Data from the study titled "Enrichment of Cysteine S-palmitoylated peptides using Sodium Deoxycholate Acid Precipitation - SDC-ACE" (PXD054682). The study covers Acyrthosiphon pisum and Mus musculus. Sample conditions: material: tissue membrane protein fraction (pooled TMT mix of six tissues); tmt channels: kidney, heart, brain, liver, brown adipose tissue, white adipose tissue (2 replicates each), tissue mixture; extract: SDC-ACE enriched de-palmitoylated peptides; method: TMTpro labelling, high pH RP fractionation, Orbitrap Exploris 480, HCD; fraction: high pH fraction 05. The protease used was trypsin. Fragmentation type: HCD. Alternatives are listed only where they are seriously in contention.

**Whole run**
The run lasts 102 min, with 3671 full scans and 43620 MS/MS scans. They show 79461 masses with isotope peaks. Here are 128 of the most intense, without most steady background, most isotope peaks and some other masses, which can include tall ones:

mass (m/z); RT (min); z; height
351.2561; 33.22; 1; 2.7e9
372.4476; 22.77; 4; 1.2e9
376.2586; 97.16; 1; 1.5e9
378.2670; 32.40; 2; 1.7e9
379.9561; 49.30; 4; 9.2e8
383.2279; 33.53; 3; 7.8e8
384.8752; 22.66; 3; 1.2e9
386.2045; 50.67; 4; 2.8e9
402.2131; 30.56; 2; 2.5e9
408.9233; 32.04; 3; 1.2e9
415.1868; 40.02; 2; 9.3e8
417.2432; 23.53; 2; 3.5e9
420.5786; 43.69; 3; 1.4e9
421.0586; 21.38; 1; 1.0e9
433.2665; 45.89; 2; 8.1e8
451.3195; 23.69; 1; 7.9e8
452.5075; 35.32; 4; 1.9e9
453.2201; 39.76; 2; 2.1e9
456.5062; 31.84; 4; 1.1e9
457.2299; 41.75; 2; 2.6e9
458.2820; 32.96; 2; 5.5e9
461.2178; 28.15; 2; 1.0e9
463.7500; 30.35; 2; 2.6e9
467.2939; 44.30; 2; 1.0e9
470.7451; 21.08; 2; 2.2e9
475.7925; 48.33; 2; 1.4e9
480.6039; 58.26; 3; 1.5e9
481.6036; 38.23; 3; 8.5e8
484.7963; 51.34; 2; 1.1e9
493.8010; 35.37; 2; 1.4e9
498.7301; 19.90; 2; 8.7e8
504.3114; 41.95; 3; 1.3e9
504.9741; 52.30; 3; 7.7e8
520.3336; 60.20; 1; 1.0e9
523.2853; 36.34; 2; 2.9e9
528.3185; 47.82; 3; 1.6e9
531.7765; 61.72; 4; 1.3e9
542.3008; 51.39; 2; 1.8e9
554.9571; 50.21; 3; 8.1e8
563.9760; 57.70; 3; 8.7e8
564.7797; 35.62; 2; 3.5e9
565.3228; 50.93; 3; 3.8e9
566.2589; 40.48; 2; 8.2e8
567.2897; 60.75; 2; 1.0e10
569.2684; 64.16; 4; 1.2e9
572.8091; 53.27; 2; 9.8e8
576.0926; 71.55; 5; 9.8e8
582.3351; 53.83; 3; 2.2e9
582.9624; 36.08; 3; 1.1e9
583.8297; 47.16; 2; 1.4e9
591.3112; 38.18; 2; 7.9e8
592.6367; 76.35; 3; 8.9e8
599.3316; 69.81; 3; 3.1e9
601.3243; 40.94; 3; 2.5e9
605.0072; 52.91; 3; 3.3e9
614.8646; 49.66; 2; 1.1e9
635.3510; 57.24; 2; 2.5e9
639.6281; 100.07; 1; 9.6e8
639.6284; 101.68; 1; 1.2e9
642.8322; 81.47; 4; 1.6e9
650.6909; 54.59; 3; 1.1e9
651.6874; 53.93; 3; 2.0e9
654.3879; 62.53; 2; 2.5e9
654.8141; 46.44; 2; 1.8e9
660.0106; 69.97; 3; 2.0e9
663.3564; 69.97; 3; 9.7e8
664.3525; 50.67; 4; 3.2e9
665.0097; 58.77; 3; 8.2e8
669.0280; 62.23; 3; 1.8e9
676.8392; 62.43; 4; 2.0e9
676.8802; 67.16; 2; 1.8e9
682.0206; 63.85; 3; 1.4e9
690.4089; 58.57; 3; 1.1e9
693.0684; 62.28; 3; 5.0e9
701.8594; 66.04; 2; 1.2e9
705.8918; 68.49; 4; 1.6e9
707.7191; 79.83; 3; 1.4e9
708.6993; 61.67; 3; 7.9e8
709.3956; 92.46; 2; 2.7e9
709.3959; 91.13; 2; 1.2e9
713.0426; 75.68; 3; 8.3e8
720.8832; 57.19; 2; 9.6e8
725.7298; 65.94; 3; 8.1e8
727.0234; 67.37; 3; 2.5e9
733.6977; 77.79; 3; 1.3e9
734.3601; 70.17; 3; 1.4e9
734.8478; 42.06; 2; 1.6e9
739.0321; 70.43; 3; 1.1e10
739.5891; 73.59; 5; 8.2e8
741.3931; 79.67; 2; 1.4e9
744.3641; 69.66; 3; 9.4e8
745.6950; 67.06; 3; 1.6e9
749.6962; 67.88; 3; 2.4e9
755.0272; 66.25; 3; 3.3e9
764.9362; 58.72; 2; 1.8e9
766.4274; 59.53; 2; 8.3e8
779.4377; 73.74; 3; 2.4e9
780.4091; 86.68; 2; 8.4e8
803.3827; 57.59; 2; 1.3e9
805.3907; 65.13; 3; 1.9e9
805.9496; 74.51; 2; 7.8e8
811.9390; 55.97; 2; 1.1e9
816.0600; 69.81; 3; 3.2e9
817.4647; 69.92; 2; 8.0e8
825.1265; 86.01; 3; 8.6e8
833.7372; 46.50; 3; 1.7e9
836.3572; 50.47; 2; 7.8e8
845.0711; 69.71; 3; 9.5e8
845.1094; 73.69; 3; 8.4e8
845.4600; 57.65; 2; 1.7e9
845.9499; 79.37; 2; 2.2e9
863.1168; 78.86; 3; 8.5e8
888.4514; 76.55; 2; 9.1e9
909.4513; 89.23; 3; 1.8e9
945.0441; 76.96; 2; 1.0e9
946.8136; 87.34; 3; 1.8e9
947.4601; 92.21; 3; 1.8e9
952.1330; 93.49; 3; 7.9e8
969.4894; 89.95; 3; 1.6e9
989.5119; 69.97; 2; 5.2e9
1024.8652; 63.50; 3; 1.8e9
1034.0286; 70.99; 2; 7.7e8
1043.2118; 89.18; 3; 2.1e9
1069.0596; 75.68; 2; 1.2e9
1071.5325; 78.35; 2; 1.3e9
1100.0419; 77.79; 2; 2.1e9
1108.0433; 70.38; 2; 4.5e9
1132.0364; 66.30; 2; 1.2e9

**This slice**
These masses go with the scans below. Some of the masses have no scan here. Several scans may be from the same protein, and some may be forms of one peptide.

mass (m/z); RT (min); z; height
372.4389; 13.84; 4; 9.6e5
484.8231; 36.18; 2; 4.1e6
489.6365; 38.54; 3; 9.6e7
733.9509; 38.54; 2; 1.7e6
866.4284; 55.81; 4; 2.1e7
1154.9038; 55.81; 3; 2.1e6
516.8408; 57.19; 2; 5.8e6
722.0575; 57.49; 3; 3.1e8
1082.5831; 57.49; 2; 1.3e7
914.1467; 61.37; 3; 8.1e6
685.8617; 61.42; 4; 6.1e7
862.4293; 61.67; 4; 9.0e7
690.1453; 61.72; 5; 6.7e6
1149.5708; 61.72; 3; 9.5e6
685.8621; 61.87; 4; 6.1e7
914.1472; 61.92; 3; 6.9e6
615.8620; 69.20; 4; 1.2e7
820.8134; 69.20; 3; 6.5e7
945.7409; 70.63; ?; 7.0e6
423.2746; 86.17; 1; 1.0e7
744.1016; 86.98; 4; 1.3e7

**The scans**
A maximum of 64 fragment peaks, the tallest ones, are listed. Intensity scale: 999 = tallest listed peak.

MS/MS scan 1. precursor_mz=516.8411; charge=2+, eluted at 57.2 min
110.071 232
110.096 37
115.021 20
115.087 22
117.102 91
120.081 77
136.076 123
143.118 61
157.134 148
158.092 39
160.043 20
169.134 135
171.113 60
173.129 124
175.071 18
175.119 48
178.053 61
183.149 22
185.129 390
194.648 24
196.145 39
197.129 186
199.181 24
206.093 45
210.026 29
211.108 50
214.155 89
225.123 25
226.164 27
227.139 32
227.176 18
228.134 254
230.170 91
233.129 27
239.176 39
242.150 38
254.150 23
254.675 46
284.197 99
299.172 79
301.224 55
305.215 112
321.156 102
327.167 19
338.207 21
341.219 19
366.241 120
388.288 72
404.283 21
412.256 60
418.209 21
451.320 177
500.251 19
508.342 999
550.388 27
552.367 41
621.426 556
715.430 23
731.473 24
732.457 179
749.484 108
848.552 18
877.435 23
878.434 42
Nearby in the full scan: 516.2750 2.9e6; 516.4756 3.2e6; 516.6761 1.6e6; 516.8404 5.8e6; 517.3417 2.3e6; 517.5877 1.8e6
Top hit: LAVQIGK[TMTpro]
Chance of being right: 0.98
Other contenders: none found
From: Plasma membrane calcium-transporting ATPase 2 (Atp2b2, Q9R0K7) (or a close relative)
Peak identities: 143.12 (internal AV-CO); 157.13 (a2); 171.11 (internal AV); 185.13 (b2); 214.16 (internal QI-CO); 228.13 (internal VQ); 242.15 (internal QI); 284.20 (b3); 299.17 (internal AVQ); 305.22 (whole tag); 341.22 (internal VQI); 412.26 (b4); 451.32 (y1); 508.34 (y2); 621.43 (y3); 731.47 (y4-H2O); 732.46 (y4-NH3); 749.48 (y4); 848.55 (y5)

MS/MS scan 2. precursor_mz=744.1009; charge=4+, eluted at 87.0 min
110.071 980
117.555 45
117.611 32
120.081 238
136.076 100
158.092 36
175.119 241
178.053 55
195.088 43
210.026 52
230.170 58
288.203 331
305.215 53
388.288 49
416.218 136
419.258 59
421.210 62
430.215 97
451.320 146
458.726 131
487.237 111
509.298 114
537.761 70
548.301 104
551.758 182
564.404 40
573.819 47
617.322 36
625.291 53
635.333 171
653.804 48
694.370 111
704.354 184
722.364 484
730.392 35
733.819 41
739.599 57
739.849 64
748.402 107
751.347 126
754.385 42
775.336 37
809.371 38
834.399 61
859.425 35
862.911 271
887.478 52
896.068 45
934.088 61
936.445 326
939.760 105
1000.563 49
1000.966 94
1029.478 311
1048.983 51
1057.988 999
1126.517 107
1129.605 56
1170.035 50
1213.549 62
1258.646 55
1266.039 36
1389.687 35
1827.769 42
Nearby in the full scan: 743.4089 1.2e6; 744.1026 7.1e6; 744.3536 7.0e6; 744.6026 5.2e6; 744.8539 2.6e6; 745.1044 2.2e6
Top hit: [TMTpro]-NESSHGGEFGC[Carbamidomethyl]TMEELRSLMELR
Chance of being right: 0.99
Other contenders: none found
From: Plasma membrane calcium-transporting ATPase 2 (Atp2b2, Q9R0K7)
Peak identities: 110.07 (H immonium); 120.08 (F immonium); 158.09 (y1-NH3); 175.12 (y1); 195.09 (internal HG); 288.20 (y2); 305.22 (whole tag); 419.26 (b1); 421.21 (b5-H2O++); 430.22 (b5++); 458.73 (b6++); 487.24 (b7++); 509.30 (y8++); 548.30 (b2); 551.76 (b8++); 573.82 (y9++); 617.32 (b3-H2O); 625.29 (b9++); 635.33 (b3); 653.80 (b10++); 694.37 (a4); 704.35 (b4-H2O); 722.36 (b4); 730.39 (y6-H2O); 733.82 (b11++); 739.60 (p-H2O++++); 739.85 (p-NH3++++); 748.40 (y6); 751.35 (y19+++); 754.39 (y12++); 775.34 (b12-H2O++); 809.37 (b19+++); 834.40 (y13++); 859.43 (b5); 862.91 (y14++); 887.48 (y7-NH3); 896.07 (b21+++); 936.45 (y15++); 1000.56 (y8-NH3); 1000.97 (y16++); 1029.48 (y17++); 1048.98 (y18-H2O++); 1057.99 (y18++); 1126.52 (y19++); 1129.61 (y9-NH3); 1170.04 (y20++); 1213.55 (b19++); 1258.65 (y10-NH3); 1389.69 (y11-NH3); 1827.77 (b14)

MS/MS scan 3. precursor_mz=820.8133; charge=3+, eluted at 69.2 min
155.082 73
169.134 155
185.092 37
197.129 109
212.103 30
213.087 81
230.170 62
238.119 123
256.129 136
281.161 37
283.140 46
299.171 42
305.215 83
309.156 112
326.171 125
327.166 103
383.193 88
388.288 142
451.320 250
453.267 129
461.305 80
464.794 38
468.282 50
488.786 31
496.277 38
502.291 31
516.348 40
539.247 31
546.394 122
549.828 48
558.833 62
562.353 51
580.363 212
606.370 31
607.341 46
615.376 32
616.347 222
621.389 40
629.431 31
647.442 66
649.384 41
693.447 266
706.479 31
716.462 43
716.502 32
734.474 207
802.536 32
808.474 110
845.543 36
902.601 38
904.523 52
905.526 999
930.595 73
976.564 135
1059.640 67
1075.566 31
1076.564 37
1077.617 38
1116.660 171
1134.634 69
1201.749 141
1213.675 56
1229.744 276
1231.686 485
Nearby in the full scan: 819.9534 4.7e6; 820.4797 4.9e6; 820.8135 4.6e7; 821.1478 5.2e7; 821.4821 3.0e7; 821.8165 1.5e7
Top hit: LK[TMTpro]TSPVEGLPGTAPDLEK[TMTpro]
Chance of being right: 0.99
Other contenders: none found
From: Plasma membrane calcium-transporting ATPase 2 (Atp2b2, Q9R0K7)
Peak identities: 155.08 (internal PG); 169.13 (internal PV-CO); 185.09 (internal SP); 197.13 (internal PV); 213.09 (internal PD); 238.12 (internal PGT-H2O); 256.13 (internal PGT); 305.22 (whole tag); 326.17 (internal PVE); 327.17 (internal PGTA); 383.19 (internal PVEG); 451.32 (y1); 453.27 (y5++); 488.79 (y6++); 496.28 (internal PVEGL); 539.25 (internal PGTAPD); 546.39 (b2); 549.83 (b8-H2O++); 558.83 (b8++); 562.35 (y2-H2O); 580.36 (y2); 606.37 (b9-H2O++); 607.34 (y9-H2O++); 615.38 (b9++); 616.35 (y9++); 621.39 (internal K[TMTpro]TS); 629.43 (b3-H2O); 647.44 (b3); 693.45 (y3); 706.48 (a4); 716.46 (b4-H2O); 734.47 (b4); 808.47 (y4); 902.60 (a6); 905.53 (y5); 930.60 (b6); 976.56 (y6); 1059.64 (b7); 1077.62 (y7); 1116.66 (b8); 1134.63 (y8); 1201.75 (a9); 1213.68 (y9-H2O); 1229.74 (b9); 1231.69 (y9)

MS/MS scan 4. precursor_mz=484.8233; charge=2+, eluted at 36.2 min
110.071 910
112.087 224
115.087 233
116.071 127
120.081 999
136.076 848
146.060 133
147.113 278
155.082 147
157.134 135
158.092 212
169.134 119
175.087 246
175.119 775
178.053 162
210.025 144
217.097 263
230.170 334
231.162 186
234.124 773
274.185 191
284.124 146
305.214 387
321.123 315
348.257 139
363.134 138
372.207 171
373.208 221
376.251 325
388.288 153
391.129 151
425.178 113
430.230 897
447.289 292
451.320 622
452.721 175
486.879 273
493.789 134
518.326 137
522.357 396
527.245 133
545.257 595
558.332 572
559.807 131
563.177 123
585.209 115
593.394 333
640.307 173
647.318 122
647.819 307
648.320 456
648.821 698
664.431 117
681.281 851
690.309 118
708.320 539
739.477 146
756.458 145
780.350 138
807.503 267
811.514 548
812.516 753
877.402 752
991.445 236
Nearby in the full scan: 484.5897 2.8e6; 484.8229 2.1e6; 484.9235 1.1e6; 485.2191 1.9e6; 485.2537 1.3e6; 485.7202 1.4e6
Top hit: no reliable match

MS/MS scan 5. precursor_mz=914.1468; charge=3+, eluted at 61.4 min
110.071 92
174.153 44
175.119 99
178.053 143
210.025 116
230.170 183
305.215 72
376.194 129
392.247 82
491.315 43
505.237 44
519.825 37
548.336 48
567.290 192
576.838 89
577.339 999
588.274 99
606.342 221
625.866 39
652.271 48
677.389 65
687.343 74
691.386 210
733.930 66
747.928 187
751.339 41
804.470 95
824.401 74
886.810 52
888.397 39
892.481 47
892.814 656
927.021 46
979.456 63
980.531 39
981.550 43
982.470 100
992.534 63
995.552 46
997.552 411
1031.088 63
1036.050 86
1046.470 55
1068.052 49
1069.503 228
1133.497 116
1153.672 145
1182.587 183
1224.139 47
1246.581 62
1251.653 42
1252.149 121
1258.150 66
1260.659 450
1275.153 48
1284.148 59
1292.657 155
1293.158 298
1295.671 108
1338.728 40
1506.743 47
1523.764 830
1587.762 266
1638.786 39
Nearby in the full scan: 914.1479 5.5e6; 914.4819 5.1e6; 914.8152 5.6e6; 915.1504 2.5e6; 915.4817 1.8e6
Top hit: [TMTpro]-SVDK[TMTpro]DPMLLSGTHVM[Oxidation]EGSGR
Chance of being right: 0.99
Other contenders: none found
From: Plasma membrane calcium-transporting ATPase 2 (Atp2b2, Q9R0K7)
Peak identities: 110.07 (H immonium); 175.12 (y1); 305.22 (whole tag); 376.19 (y4); 392.25 (b1); 491.32 (b2); 505.24 (y5); 519.83 (b4++); 577.34 (b5++); 588.27 (y6-CH4SO); 606.34 (b3); 625.87 (b6++); 652.27 (y6); 687.34 (y7-CH4SO); 691.39 (b7++); 747.93 (b8++); 751.34 (y7); 804.47 (b9++); 824.40 (y8-CH4SO); 888.40 (y8); 892.81 (p-CH4SO+++); 927.02 (b12++); 982.47 (y10-CH4SO); 995.55 (b13++); 1036.05 (y17-CH4SO++); 1046.47 (y10); 1068.05 (y17++); 1069.50 (y11-CH4SO); 1133.50 (y11); 1153.67 (b5); 1182.59 (y12-CH4SO); 1246.58 (y12); 1275.15 (b19-NH3++); 1295.67 (y13-CH4SO); 1523.76 (y15-CH4SO); 1587.76 (y15); 1638.79 (y16-CH4SO)

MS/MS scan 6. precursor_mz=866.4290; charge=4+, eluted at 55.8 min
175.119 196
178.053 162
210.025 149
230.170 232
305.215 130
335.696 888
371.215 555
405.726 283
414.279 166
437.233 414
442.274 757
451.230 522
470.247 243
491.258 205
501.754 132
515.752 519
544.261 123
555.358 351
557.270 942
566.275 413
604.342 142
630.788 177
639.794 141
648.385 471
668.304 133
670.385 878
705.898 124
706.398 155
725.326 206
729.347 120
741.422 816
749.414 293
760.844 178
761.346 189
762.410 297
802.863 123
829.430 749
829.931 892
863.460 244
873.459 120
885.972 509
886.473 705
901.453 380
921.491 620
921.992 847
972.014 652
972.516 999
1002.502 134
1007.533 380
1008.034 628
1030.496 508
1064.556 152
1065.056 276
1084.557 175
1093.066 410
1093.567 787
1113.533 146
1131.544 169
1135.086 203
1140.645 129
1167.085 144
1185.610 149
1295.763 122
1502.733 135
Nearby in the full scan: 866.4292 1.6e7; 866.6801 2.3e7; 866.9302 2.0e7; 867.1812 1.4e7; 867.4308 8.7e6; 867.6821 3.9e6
Top hit: [TMTpro]-HLDAC[Carbamidomethyl]ETM[Oxidation]GNATAIC[Carbamidomethyl]SDK[TMTpro]TGTLTTNR
Chance of being right: 0.99
Other contenders: none found
From: Plasma membrane calcium-transporting ATPase 2 (Atp2b2, Q9R0K7)
Peak identities: 175.12 (y1); 305.22 (whole tag); 335.70 (b3++); 371.22 (b4++); 414.28 (a1); 442.27 (b1); 451.23 (b5++); 491.26 (y4); 515.75 (b6++); 555.36 (b2); 557.27 (b7-H2O++); 566.28 (b7++); 604.34 (y5); 630.79 (b8-H2O++); 639.79 (b8++); 648.39 (y9++); 668.30 (b9++); 670.39 (b3); 705.90 (y10++); 706.40 (y10++ isotope); 725.33 (b10++); 741.42 (b4); 749.41 (y11++); 760.84 (b11++); 761.35 (b11++ isotope); 762.41 (y7); 829.43 (y12++); 829.93 (y12++ isotope); 863.46 (y8); 873.46 (a5); 885.97 (y13++); 886.47 (y13++ isotope); 901.45 (b5); 921.49 (y14++); 921.99 (y14++ isotope); 972.01 (y15++); 972.52 (y15++ isotope); 1002.50 (a6); 1007.53 (y16++); 1008.03 (y16++ isotope); 1030.50 (b6); 1064.56 (y17++); 1065.06 (y17++ isotope); 1084.56 (y18-NH3++); 1093.07 (y18++); 1093.57 (y18++ isotope); 1113.53 (b7-H2O); 1131.54 (b7); 1295.76 (y9)

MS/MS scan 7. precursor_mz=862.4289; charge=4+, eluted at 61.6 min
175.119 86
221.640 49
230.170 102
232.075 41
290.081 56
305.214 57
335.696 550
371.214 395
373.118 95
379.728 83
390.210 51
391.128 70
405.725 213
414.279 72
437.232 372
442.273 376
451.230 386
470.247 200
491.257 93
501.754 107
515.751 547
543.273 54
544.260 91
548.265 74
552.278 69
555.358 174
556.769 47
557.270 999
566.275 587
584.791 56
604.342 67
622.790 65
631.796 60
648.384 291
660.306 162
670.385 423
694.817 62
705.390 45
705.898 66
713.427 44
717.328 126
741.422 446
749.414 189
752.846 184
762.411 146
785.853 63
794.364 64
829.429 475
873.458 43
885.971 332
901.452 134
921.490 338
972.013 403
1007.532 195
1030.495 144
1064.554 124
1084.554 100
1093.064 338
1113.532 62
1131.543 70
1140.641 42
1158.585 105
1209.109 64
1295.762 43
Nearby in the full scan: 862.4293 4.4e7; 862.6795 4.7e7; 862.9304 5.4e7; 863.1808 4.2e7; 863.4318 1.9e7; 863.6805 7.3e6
Relative to scan 6, this peptide measures about 16.00 Da lighter. Shared peaks include scan 6's y11++, y12++, y13++, y14++, y15++, y16++, y17++ and y18++. Moved by the same mass, divided by the ion's charge: scan 6's b8++ to 631.80, b9++ to 660.31, b10++ to 717.33, b11++ to 752.85.
Top hit: [TMTpro]-HLDAC[Carbamidomethyl]ETMGNATAIC[Carbamidomethyl]SDK[TMTpro]TGTLTTNR
Chance of being right: 0.99
Other contenders: none found
From: Plasma membrane calcium-transporting ATPase 2 (Atp2b2, Q9R0K7)
Peak identities: 175.12 (y1); 221.64 (b1++); 232.08 (internal AC[Carbamidomethyl]); 290.08 (internal C[Carbamidomethyl]E); 305.21 (whole tag); 335.70 (b3++); 371.21 (b4++); 373.12 (internal C[Carbamidomethyl]ET-H2O); 390.21 (y3); 391.13 (internal C[Carbamidomethyl]ET); 414.28 (a1); 442.27 (b1); 451.23 (b5++); 491.26 (y4); 515.75 (b6++); 555.36 (b2); 557.27 (b7-H2O++); 566.28 (b7++); 604.34 (y5); 622.79 (b8-H2O++); 631.80 (b8++); 648.38 (y9++); 660.31 (b9++); 670.39 (b3); 705.39 (y6); 705.90 (y10++); 713.43 (a4); 717.33 (b10++); 741.42 (b4); 749.41 (y11++); 752.85 (b11++); 762.41 (y7); 794.36 (b12-H2O++); 829.43 (y12++); 873.46 (a5); 885.97 (y13++); 901.45 (b5); 921.49 (y14++); 972.01 (y15++); 1007.53 (y16++); 1030.50 (b6); 1064.55 (y17++); 1084.55 (y18-NH3++); 1093.06 (y18++); 1113.53 (b7-H2O); 1131.54 (b7); 1158.59 (y19++); 1209.11 (y20++); 1295.76 (y9)

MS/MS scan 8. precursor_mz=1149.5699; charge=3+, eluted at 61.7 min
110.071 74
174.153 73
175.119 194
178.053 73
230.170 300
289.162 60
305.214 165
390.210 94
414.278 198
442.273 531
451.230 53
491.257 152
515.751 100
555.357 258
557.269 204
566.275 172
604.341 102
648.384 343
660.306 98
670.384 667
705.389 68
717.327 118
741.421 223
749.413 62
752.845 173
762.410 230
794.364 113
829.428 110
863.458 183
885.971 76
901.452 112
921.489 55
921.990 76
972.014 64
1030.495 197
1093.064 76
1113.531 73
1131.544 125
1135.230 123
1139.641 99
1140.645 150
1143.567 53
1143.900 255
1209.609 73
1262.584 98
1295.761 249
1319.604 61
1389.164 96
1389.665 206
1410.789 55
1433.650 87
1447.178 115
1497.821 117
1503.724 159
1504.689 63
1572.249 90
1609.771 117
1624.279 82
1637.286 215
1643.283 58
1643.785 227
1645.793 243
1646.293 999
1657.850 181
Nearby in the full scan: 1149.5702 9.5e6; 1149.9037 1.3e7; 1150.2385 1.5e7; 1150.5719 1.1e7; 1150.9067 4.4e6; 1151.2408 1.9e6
Same neutral mass as scan 7, in a different charge state and at about the same time. Recurring here: scan 7's y9, y9++, y11++, y12++, y13++, y14++, y15++ and y18++.
Top hit: [TMTpro]-HLDAC[Carbamidomethyl]ETMGNATAIC[Carbamidomethyl]SDK[TMTpro]TGTLTTNR
Chance of being right: 0.99
Other contenders: none found
From: Plasma membrane calcium-transporting ATPase 2 (Atp2b2, Q9R0K7)
Peak identities: 110.07 (H immonium); 175.12 (y1); 289.16 (y2); 305.21 (whole tag); 390.21 (y3); 414.28 (a1); 442.27 (b1); 451.23 (b5++); 491.26 (y4); 515.75 (b6++); 555.36 (b2); 557.27 (b7-H2O++); 566.28 (b7++); 604.34 (y5); 648.38 (y9++); 660.31 (b9++); 670.38 (b3); 705.39 (y6); 717.33 (b10++); 741.42 (b4); 749.41 (y11++); 752.85 (b11++); 762.41 (y7); 794.36 (b12-H2O++); 829.43 (y12++); 863.46 (y8); 885.97 (y13++); 901.45 (b5); 921.49 (y14++); 921.99 (y14++ isotope); 972.01 (y15++); 1030.50 (b6); 1093.06 (y18++); 1113.53 (b7-H2O); 1131.54 (b7); 1143.57 (p-H2O+++); 1143.90 (p-NH3+++); 1262.58 (b8); 1295.76 (y9); 1319.60 (b9); 1389.16 (y23++); 1389.67 (y23++ isotope); 1410.79 (y10); 1433.65 (b10); 1497.82 (y11); 1504.69 (b11); 1657.85 (y12)

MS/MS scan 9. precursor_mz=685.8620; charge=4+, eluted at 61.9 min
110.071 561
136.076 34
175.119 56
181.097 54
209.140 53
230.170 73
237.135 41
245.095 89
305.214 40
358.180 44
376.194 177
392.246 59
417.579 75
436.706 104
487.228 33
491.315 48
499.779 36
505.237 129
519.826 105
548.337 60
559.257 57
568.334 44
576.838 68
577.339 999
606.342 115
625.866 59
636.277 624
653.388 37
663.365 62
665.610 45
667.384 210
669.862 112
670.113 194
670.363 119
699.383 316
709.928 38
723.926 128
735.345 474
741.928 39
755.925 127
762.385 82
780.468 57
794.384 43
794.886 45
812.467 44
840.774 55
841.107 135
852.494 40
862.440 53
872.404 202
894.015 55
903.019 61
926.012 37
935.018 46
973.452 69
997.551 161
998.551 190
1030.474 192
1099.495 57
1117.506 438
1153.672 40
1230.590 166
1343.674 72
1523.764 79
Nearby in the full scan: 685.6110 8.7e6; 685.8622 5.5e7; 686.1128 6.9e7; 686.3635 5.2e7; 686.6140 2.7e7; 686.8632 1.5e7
Same neutral mass as scan 5, at another charge and at about the same time. A modification may sit on another residue here, which would move the fragments between the two sites. Recurring here: that scan's b3, b4++, b5, b5++, b6++, y1, y4 and y5.
Top hit: [TMTpro]-SVDK[TMTpro]DPM[Oxidation]LLSGTHVMEGSGR
Chance of being right: 0.99
Other contenders: none found
From: Plasma membrane calcium-transporting ATPase 2 (Atp2b2, Q9R0K7)
Peak identities: 110.07 (H immonium); 175.12 (y1); 209.14 (internal HV-CO); 237.14 (internal HV); 245.10 (internal PM[Oxidation]); 305.21 (whole tag); 358.18 (y4-H2O); 376.19 (y4); 392.25 (b1); 436.71 (y8++); 487.23 (y9++); 491.32 (b2); 505.24 (y5); 519.83 (b4++); 548.34 (internal DK[TMTpro]); 559.26 (y11++); 568.33 (b5-H2O++); 577.34 (b5++); 606.34 (b3); 625.87 (b6++); 636.28 (y6); 663.37 (internal DK[TMTpro]D); 669.86 (p-CH4SO++++); 670.11 (p-CH4SO++++ isotope); 670.36 (p-CH4SO++++ 2nd isotope); 699.38 (b7++); 735.35 (y7); 755.93 (b8++); 762.39 (y15-CH4SO++); 794.38 (y15++); 794.89 (y15++ isotope); 812.47 (b9++); 872.40 (y8); 926.01 (b12-H2O++); 935.02 (b12++); 973.45 (y9); 1030.47 (y10); 1099.50 (y11-H2O); 1117.51 (y11); 1153.67 (b5); 1230.59 (y12); 1343.67 (y13); 1523.76 (y15-CH4SO)

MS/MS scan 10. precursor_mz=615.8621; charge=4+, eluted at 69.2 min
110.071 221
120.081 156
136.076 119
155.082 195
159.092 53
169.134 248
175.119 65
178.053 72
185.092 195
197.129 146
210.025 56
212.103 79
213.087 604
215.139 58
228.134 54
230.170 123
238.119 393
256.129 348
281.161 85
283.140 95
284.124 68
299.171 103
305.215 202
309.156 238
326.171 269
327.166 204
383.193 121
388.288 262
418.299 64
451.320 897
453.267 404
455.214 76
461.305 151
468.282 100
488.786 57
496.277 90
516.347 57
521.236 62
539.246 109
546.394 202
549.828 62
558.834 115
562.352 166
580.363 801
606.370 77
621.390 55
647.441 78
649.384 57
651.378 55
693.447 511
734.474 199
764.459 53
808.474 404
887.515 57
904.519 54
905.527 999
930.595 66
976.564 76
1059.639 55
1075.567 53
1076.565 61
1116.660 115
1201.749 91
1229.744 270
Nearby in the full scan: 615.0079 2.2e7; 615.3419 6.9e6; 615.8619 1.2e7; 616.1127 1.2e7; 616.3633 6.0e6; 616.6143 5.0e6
The same neutral mass as scan 3, in a different charge state and at about the same time. Recurring here: scan 3's y1, y2, y3, y4, y5, y5++, y6 and y6++.
Top hit: LK[TMTpro]TSPVEGLPGTAPDLEK[TMTpro]
Chance of being right: 0.99
Other contenders: none found
From: Plasma membrane calcium-transporting ATPase 2 (Atp2b2, Q9R0K7)
Peak identities: 155.08 (internal PG); 169.13 (internal PV-CO); 185.09 (internal SP); 197.13 (internal PV); 213.09 (internal PD); 238.12 (internal PGT-H2O); 256.13 (internal PGT); 284.12 (internal APD); 305.22 (whole tag); 326.17 (internal PVE); 327.17 (internal PGTA); 383.19 (internal PVEG); 451.32 (y1); 453.27 (y5++); 455.21 (internal PDLE); 488.79 (y6++); 496.28 (internal PVEGL); 539.25 (internal PGTAPD); 546.39 (b2); 549.83 (b8-H2O++); 558.83 (b8++); 562.35 (y2-H2O); 580.36 (y2); 606.37 (b9-H2O++); 621.39 (internal K[TMTpro]TS); 647.44 (b3); 693.45 (y3); 734.47 (b4); 808.47 (y4); 887.52 (y5-H2O); 905.53 (y5); 930.60 (b6); 976.56 (y6); 1059.64 (b7); 1116.66 (b8); 1201.75 (a9); 1229.74 (b9)

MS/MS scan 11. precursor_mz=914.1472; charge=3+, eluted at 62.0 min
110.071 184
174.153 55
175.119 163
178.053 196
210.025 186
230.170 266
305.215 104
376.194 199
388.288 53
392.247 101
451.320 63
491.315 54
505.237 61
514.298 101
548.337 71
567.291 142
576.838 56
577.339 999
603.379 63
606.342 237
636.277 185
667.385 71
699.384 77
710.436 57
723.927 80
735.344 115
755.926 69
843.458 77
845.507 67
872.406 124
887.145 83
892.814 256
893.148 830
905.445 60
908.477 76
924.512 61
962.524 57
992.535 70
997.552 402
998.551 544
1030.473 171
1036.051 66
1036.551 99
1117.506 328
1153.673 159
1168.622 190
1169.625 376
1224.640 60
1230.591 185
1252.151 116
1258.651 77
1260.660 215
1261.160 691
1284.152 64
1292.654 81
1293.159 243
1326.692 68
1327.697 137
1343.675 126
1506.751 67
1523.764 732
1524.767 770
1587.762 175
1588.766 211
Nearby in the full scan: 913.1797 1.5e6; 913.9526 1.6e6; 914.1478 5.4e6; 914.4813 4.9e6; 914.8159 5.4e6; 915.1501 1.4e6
Same neutral mass as scan 9, in a different charge state and at about the same time. The peaks in common include that scan's y5, y6, y7, y8, y10, y11, y12 and y13.
Top hit: [TMTpro]-SVDK[TMTpro]DPM[Oxidation]LLSGTHVMEGSGR
Chance of being right: 0.99
Other contenders: none found
From: Plasma membrane calcium-transporting ATPase 2 (Atp2b2, Q9R0K7)
Peak identities: 110.07 (H immonium); 175.12 (y1); 305.22 (whole tag); 376.19 (y4); 392.25 (b1); 491.32 (b2); 505.24 (y5); 577.34 (b5++); 606.34 (b3); 636.28 (y6); 699.38 (b7++); 735.34 (y7); 755.93 (b8++); 872.41 (y8); 892.81 (p-CH4SO+++); 908.48 (p-NH3+++); 1030.47 (y10); 1117.51 (y11); 1153.67 (b5); 1230.59 (y12); 1343.68 (y13); 1523.76 (y15-CH4SO); 1524.77 (y15-CH4SO isotope); 1587.76 (y15); 1588.77 (y15 isotope)

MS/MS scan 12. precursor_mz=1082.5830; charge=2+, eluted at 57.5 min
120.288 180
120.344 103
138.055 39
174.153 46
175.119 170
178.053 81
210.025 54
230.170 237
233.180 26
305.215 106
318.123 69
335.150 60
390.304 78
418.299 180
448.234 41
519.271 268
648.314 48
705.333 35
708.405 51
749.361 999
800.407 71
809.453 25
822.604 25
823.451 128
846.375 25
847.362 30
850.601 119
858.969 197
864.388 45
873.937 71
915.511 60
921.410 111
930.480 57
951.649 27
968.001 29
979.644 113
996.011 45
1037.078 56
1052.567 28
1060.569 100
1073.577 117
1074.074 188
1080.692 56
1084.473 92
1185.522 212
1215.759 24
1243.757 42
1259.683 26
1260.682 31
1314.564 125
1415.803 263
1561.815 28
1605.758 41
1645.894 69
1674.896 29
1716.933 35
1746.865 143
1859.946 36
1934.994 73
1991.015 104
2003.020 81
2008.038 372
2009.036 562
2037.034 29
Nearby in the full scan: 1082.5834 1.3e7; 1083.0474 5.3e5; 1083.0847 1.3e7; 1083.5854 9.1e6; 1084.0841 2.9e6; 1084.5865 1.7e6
Top hit: [TMTpro]-IK[TMTpro]ETYGDTEAIC[Carbamidomethyl]R
Chance of being right: 0.99
Other contenders: none found
From: Plasma membrane calcium-transporting ATPase 2 (Atp2b2, Q9R0K7)
Peak identities: 175.12 (y1); 305.22 (whole tag); 318.12 (y2-NH3); 335.15 (y2); 390.30 (a1); 418.30 (b1); 448.23 (y3); 519.27 (y4); 648.31 (y5); 708.41 (b7++); 749.36 (y6); 822.60 (a2); 823.45 (b9++); 846.38 (y7-H2O); 847.36 (y7-NH3); 850.60 (b2); 858.97 (b10++); 864.39 (y7); 873.94 (y12++); 915.51 (b11++); 921.41 (y8); 951.65 (a3); 979.64 (b3); 1073.58 (p-H2O++); 1074.07 (p-NH3++); 1080.69 (b4); 1084.47 (y9); 1185.52 (y10); 1215.76 (a5); 1243.76 (b5); 1314.56 (y11); 1415.80 (b7); 1645.89 (b9); 1716.93 (b10); 1746.87 (y12)

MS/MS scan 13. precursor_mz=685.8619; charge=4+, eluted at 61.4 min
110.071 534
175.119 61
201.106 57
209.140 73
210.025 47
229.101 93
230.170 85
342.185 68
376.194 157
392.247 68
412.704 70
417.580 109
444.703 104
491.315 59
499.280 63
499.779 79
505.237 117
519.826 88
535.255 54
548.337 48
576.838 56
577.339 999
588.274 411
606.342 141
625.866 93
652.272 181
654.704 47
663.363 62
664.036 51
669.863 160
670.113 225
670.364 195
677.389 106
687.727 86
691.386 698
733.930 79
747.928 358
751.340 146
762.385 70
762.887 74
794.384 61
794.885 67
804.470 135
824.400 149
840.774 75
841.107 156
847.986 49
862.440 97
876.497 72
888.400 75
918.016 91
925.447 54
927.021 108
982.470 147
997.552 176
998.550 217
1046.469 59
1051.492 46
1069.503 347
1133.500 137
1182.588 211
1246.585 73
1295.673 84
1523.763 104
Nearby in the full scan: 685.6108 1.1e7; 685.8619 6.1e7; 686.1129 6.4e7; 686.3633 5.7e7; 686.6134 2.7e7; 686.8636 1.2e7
The same neutral mass as scan 5, in a different charge state and at about the same time. Recurring here: that scan's y4, y5, y6, y7, y8, y10, y11 and y12.
Top hit: [TMTpro]-SVDK[TMTpro]DPMLLSGTHVM[Oxidation]EGSGR
Chance of being right: 0.99
Other contenders: none found
From: Plasma membrane calcium-transporting ATPase 2 (Atp2b2, Q9R0K7)
Peak identities: 110.07 (H immonium); 175.12 (y1); 201.11 (internal PM-CO); 229.10 (internal PM); 342.19 (internal PML); 376.19 (y4); 392.25 (b1); 412.70 (y8-CH4SO++); 444.70 (y8++); 491.32 (b2); 505.24 (y5); 519.83 (b4++); 548.34 (internal DK[TMTpro]); 577.34 (b5++); 588.27 (y6-CH4SO); 606.34 (b3); 625.87 (b6++); 652.27 (y6); 663.36 (internal DK[TMTpro]D); 664.04 (b13+++); 669.86 (p-CH4SO++++); 670.11 (p-CH4SO++++ isotope); 670.36 (p-CH4SO++++ 2nd isotope); 691.39 (b7++); 747.93 (b8++); 751.34 (y7); 762.39 (y15-CH4SO++); 762.89 (y15-CH4SO++ isotope); 794.38 (y15++); 794.89 (y15++ isotope); 804.47 (b9++); 824.40 (y8-CH4SO); 847.99 (b10++); 876.50 (b11++); 888.40 (y8); 918.02 (b12-H2O++); 925.45 (y9-CH4SO); 927.02 (b12++); 982.47 (y10-CH4SO); 1046.47 (y10); 1069.50 (y11-CH4SO); 1133.50 (y11); 1182.59 (y12-CH4SO); 1246.59 (y12); 1295.67 (y13-CH4SO); 1523.76 (y15-CH4SO)

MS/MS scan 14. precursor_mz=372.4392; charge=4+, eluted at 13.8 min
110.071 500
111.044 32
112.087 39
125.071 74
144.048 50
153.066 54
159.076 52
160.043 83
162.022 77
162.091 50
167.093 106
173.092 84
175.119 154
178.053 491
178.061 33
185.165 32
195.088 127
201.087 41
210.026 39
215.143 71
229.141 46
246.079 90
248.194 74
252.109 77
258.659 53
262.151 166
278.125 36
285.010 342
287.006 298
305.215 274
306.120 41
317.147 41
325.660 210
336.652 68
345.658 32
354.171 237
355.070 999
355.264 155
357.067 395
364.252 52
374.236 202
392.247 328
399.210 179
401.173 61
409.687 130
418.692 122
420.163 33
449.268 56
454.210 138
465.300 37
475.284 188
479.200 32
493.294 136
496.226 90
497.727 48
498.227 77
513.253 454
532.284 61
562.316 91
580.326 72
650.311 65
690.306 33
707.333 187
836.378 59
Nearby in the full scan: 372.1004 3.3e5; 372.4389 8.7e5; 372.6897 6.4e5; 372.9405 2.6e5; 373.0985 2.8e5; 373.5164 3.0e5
Top hit: [TMTpro]-STSAEGHNHSR
Chance of being right: 0.99
Other contenders: none found
From: Gem-associated protein 5 (Gemin5, Q8BX17)
Peak identities: 110.07 (H immonium); 112.09 (R-NH3 immonium); 159.08 (internal SA); 167.09 (internal GH-CO); 173.09 (internal AE-CO); 175.12 (y1); 195.09 (internal GH); 201.09 (internal AE); 252.11 (internal HN); 262.15 (y2); 305.22 (whole tag); 317.15 (y5-NH3++); 325.66 (y5++); 345.66 (y6-NH3++); 354.17 (y6++); 364.25 (a1); 392.25 (b1); 399.21 (y3); 409.69 (y7-H2O++); 418.69 (y7++); 454.21 (y8++); 465.30 (a2); 475.28 (b2-H2O); 493.29 (b2); 496.23 (y4-NH3); 497.73 (y9++); 513.25 (y4); 562.32 (b3-H2O); 580.33 (b3); 650.31 (y5); 690.31 (y6-NH3); 707.33 (y6); 836.38 (y7)

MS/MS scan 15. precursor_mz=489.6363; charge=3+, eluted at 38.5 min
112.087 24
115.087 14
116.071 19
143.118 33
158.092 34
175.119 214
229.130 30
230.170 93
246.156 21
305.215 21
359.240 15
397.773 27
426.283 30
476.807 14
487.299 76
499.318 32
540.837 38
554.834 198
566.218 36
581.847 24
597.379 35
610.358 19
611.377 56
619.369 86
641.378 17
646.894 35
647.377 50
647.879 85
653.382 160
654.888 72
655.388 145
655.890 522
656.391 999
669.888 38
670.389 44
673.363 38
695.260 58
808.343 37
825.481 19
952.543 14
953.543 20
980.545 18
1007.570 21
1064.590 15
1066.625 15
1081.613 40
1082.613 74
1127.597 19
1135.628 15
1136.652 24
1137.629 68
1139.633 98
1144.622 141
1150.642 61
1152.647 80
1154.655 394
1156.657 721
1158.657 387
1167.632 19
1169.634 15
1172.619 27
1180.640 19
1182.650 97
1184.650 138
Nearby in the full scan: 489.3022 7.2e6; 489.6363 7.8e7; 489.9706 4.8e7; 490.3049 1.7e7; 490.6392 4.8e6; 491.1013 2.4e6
Top hit: [TMTpro]-GK[TMTpro]GEQIAR
Chance of being right: 0.90
Other contenders: none found
From: Ras-related protein Rab-10 (Rab10, P61027)
Peak identities: 112.09 (R-NH3 immonium); 158.09 (y1-NH3); 175.12 (y1); 229.13 (y2-NH3); 246.16 (y2); 305.22 (whole tag); 359.24 (y3); 397.77 (b2++); 426.28 (b3++); 487.30 (y4); 554.83 (b5++); 611.38 (b6++); 646.89 (b7++); 673.36 (y6)

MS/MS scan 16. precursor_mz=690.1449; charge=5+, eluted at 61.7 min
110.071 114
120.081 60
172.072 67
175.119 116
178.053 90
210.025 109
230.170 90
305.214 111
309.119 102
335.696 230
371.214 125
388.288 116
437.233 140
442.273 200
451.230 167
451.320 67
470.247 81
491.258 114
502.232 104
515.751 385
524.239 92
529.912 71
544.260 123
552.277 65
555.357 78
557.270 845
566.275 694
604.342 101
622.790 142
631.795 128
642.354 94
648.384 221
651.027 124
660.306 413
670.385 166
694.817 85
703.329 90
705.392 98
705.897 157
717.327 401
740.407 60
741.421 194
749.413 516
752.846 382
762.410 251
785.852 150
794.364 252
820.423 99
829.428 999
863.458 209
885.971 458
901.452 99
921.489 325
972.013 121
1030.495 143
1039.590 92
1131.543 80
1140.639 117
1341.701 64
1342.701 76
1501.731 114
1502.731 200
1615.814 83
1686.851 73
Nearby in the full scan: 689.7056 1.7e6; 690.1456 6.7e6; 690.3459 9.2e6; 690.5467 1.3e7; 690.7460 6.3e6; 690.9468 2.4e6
Same neutral mass as scan 8, at another charge and at about the same time. The peaks in common include scan 8's y7, y8, y9++, y11++, y12++, y13++, y14++ and y15++.
Top hit: [TMTpro]-HLDAC[Carbamidomethyl]ETMGNATAIC[Carbamidomethyl]SDK[TMTpro]TGTLTTNR
Chance of being right: 0.99
Other contenders: none found
From: Plasma membrane calcium-transporting ATPase 2 (Atp2b2, Q9R0K7)
Peak identities: 110.07 (H immonium); 172.07 (internal GN); 175.12 (y1); 305.21 (whole tag); 335.70 (b3++); 371.21 (b4++); 442.27 (b1); 451.23 (b5++); 491.26 (y4); 515.75 (b6++); 555.36 (b2); 557.27 (b7-H2O++); 566.28 (b7++); 604.34 (y5); 622.79 (b8-H2O++); 631.80 (b8++); 648.38 (y9++); 660.31 (b9++); 670.39 (b3); 705.39 (y6); 705.90 (y10++); 717.33 (b10++); 740.41 (y11-H2O++); 741.42 (b4); 749.41 (y11++); 752.85 (b11++); 762.41 (y7); 794.36 (b12-H2O++); 820.42 (y12-H2O++); 829.43 (y12++); 863.46 (y8); 885.97 (y13++); 901.45 (b5); 921.49 (y14++); 972.01 (y15++); 1030.50 (b6); 1131.54 (b7)

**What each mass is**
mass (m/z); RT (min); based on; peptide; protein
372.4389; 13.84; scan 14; [TMTpro]-STSAEGHNHSR; Gemin5
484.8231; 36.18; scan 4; unlabelled; -
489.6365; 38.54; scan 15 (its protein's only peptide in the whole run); [TMTpro]-GK[TMTpro]GEQIAR; Rab10 (rests on one peptide)
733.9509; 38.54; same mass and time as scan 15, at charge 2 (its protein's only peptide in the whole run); [TMTpro]-GK[TMTpro]GEQIAR; Rab10 (rests on one peptide)
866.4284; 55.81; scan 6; [TMTpro]-HLDAC[Carbamidomethyl]ETM[Oxidation]GNATAIC[Carbamidomethyl]SDK[TMTpro]TGTLTTNR; Atp2b2
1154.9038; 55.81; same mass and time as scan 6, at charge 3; [TMTpro]-HLDAC[Carbamidomethyl]ETM[Oxidation]GNATAIC[Carbamidomethyl]SDK[TMTpro]TGTLTTNR; Atp2b2
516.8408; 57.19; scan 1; LAVQIGK[TMTpro]; Atp2b2 (or a close relative)
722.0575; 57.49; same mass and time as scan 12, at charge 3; [TMTpro]-IK[TMTpro]ETYGDTEAIC[Carbamidomethyl]R; Atp2b2
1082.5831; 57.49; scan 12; [TMTpro]-IK[TMTpro]ETYGDTEAIC[Carbamidomethyl]R; Atp2b2
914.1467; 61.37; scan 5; [TMTpro]-SVDK[TMTpro]DPMLLSGTHVM[Oxidation]EGSGR; Atp2b2
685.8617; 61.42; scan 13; [TMTpro]-SVDK[TMTpro]DPMLLSGTHVM[Oxidation]EGSGR; Atp2b2
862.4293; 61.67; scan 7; [TMTpro]-HLDAC[Carbamidomethyl]ETMGNATAIC[Carbamidomethyl]SDK[TMTpro]TGTLTTNR; Atp2b2
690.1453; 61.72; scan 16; [TMTpro]-HLDAC[Carbamidomethyl]ETMGNATAIC[Carbamidomethyl]SDK[TMTpro]TGTLTTNR; Atp2b2
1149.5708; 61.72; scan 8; [TMTpro]-HLDAC[Carbamidomethyl]ETMGNATAIC[Carbamidomethyl]SDK[TMTpro]TGTLTTNR; Atp2b2
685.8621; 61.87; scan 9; [TMTpro]-SVDK[TMTpro]DPM[Oxidation]LLSGTHVMEGSGR; Atp2b2
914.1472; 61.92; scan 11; [TMTpro]-SVDK[TMTpro]DPM[Oxidation]LLSGTHVMEGSGR; Atp2b2
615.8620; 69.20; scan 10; LK[TMTpro]TSPVEGLPGTAPDLEK[TMTpro]; Atp2b2
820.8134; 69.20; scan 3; LK[TMTpro]TSPVEGLPGTAPDLEK[TMTpro]; Atp2b2
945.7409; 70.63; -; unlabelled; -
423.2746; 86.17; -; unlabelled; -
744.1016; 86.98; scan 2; [TMTpro]-NESSHGGEFGC[Carbamidomethyl]TMEELRSLMELR; Atp2b2

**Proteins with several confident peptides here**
- Scans 1, 2, 3, 5, 6, 7, 8, 9, 10, 11, 12, 13 and 16: 6 peptides of Plasma membrane calcium-transporting ATPase 2 (Atp2b2, Q9R0K7). These scans cover residues 16-38, 46-58, 60-77, 251-270, 348-354 and 438-463 of its 1198 residues. 1 of the peptides could also come from a close relative.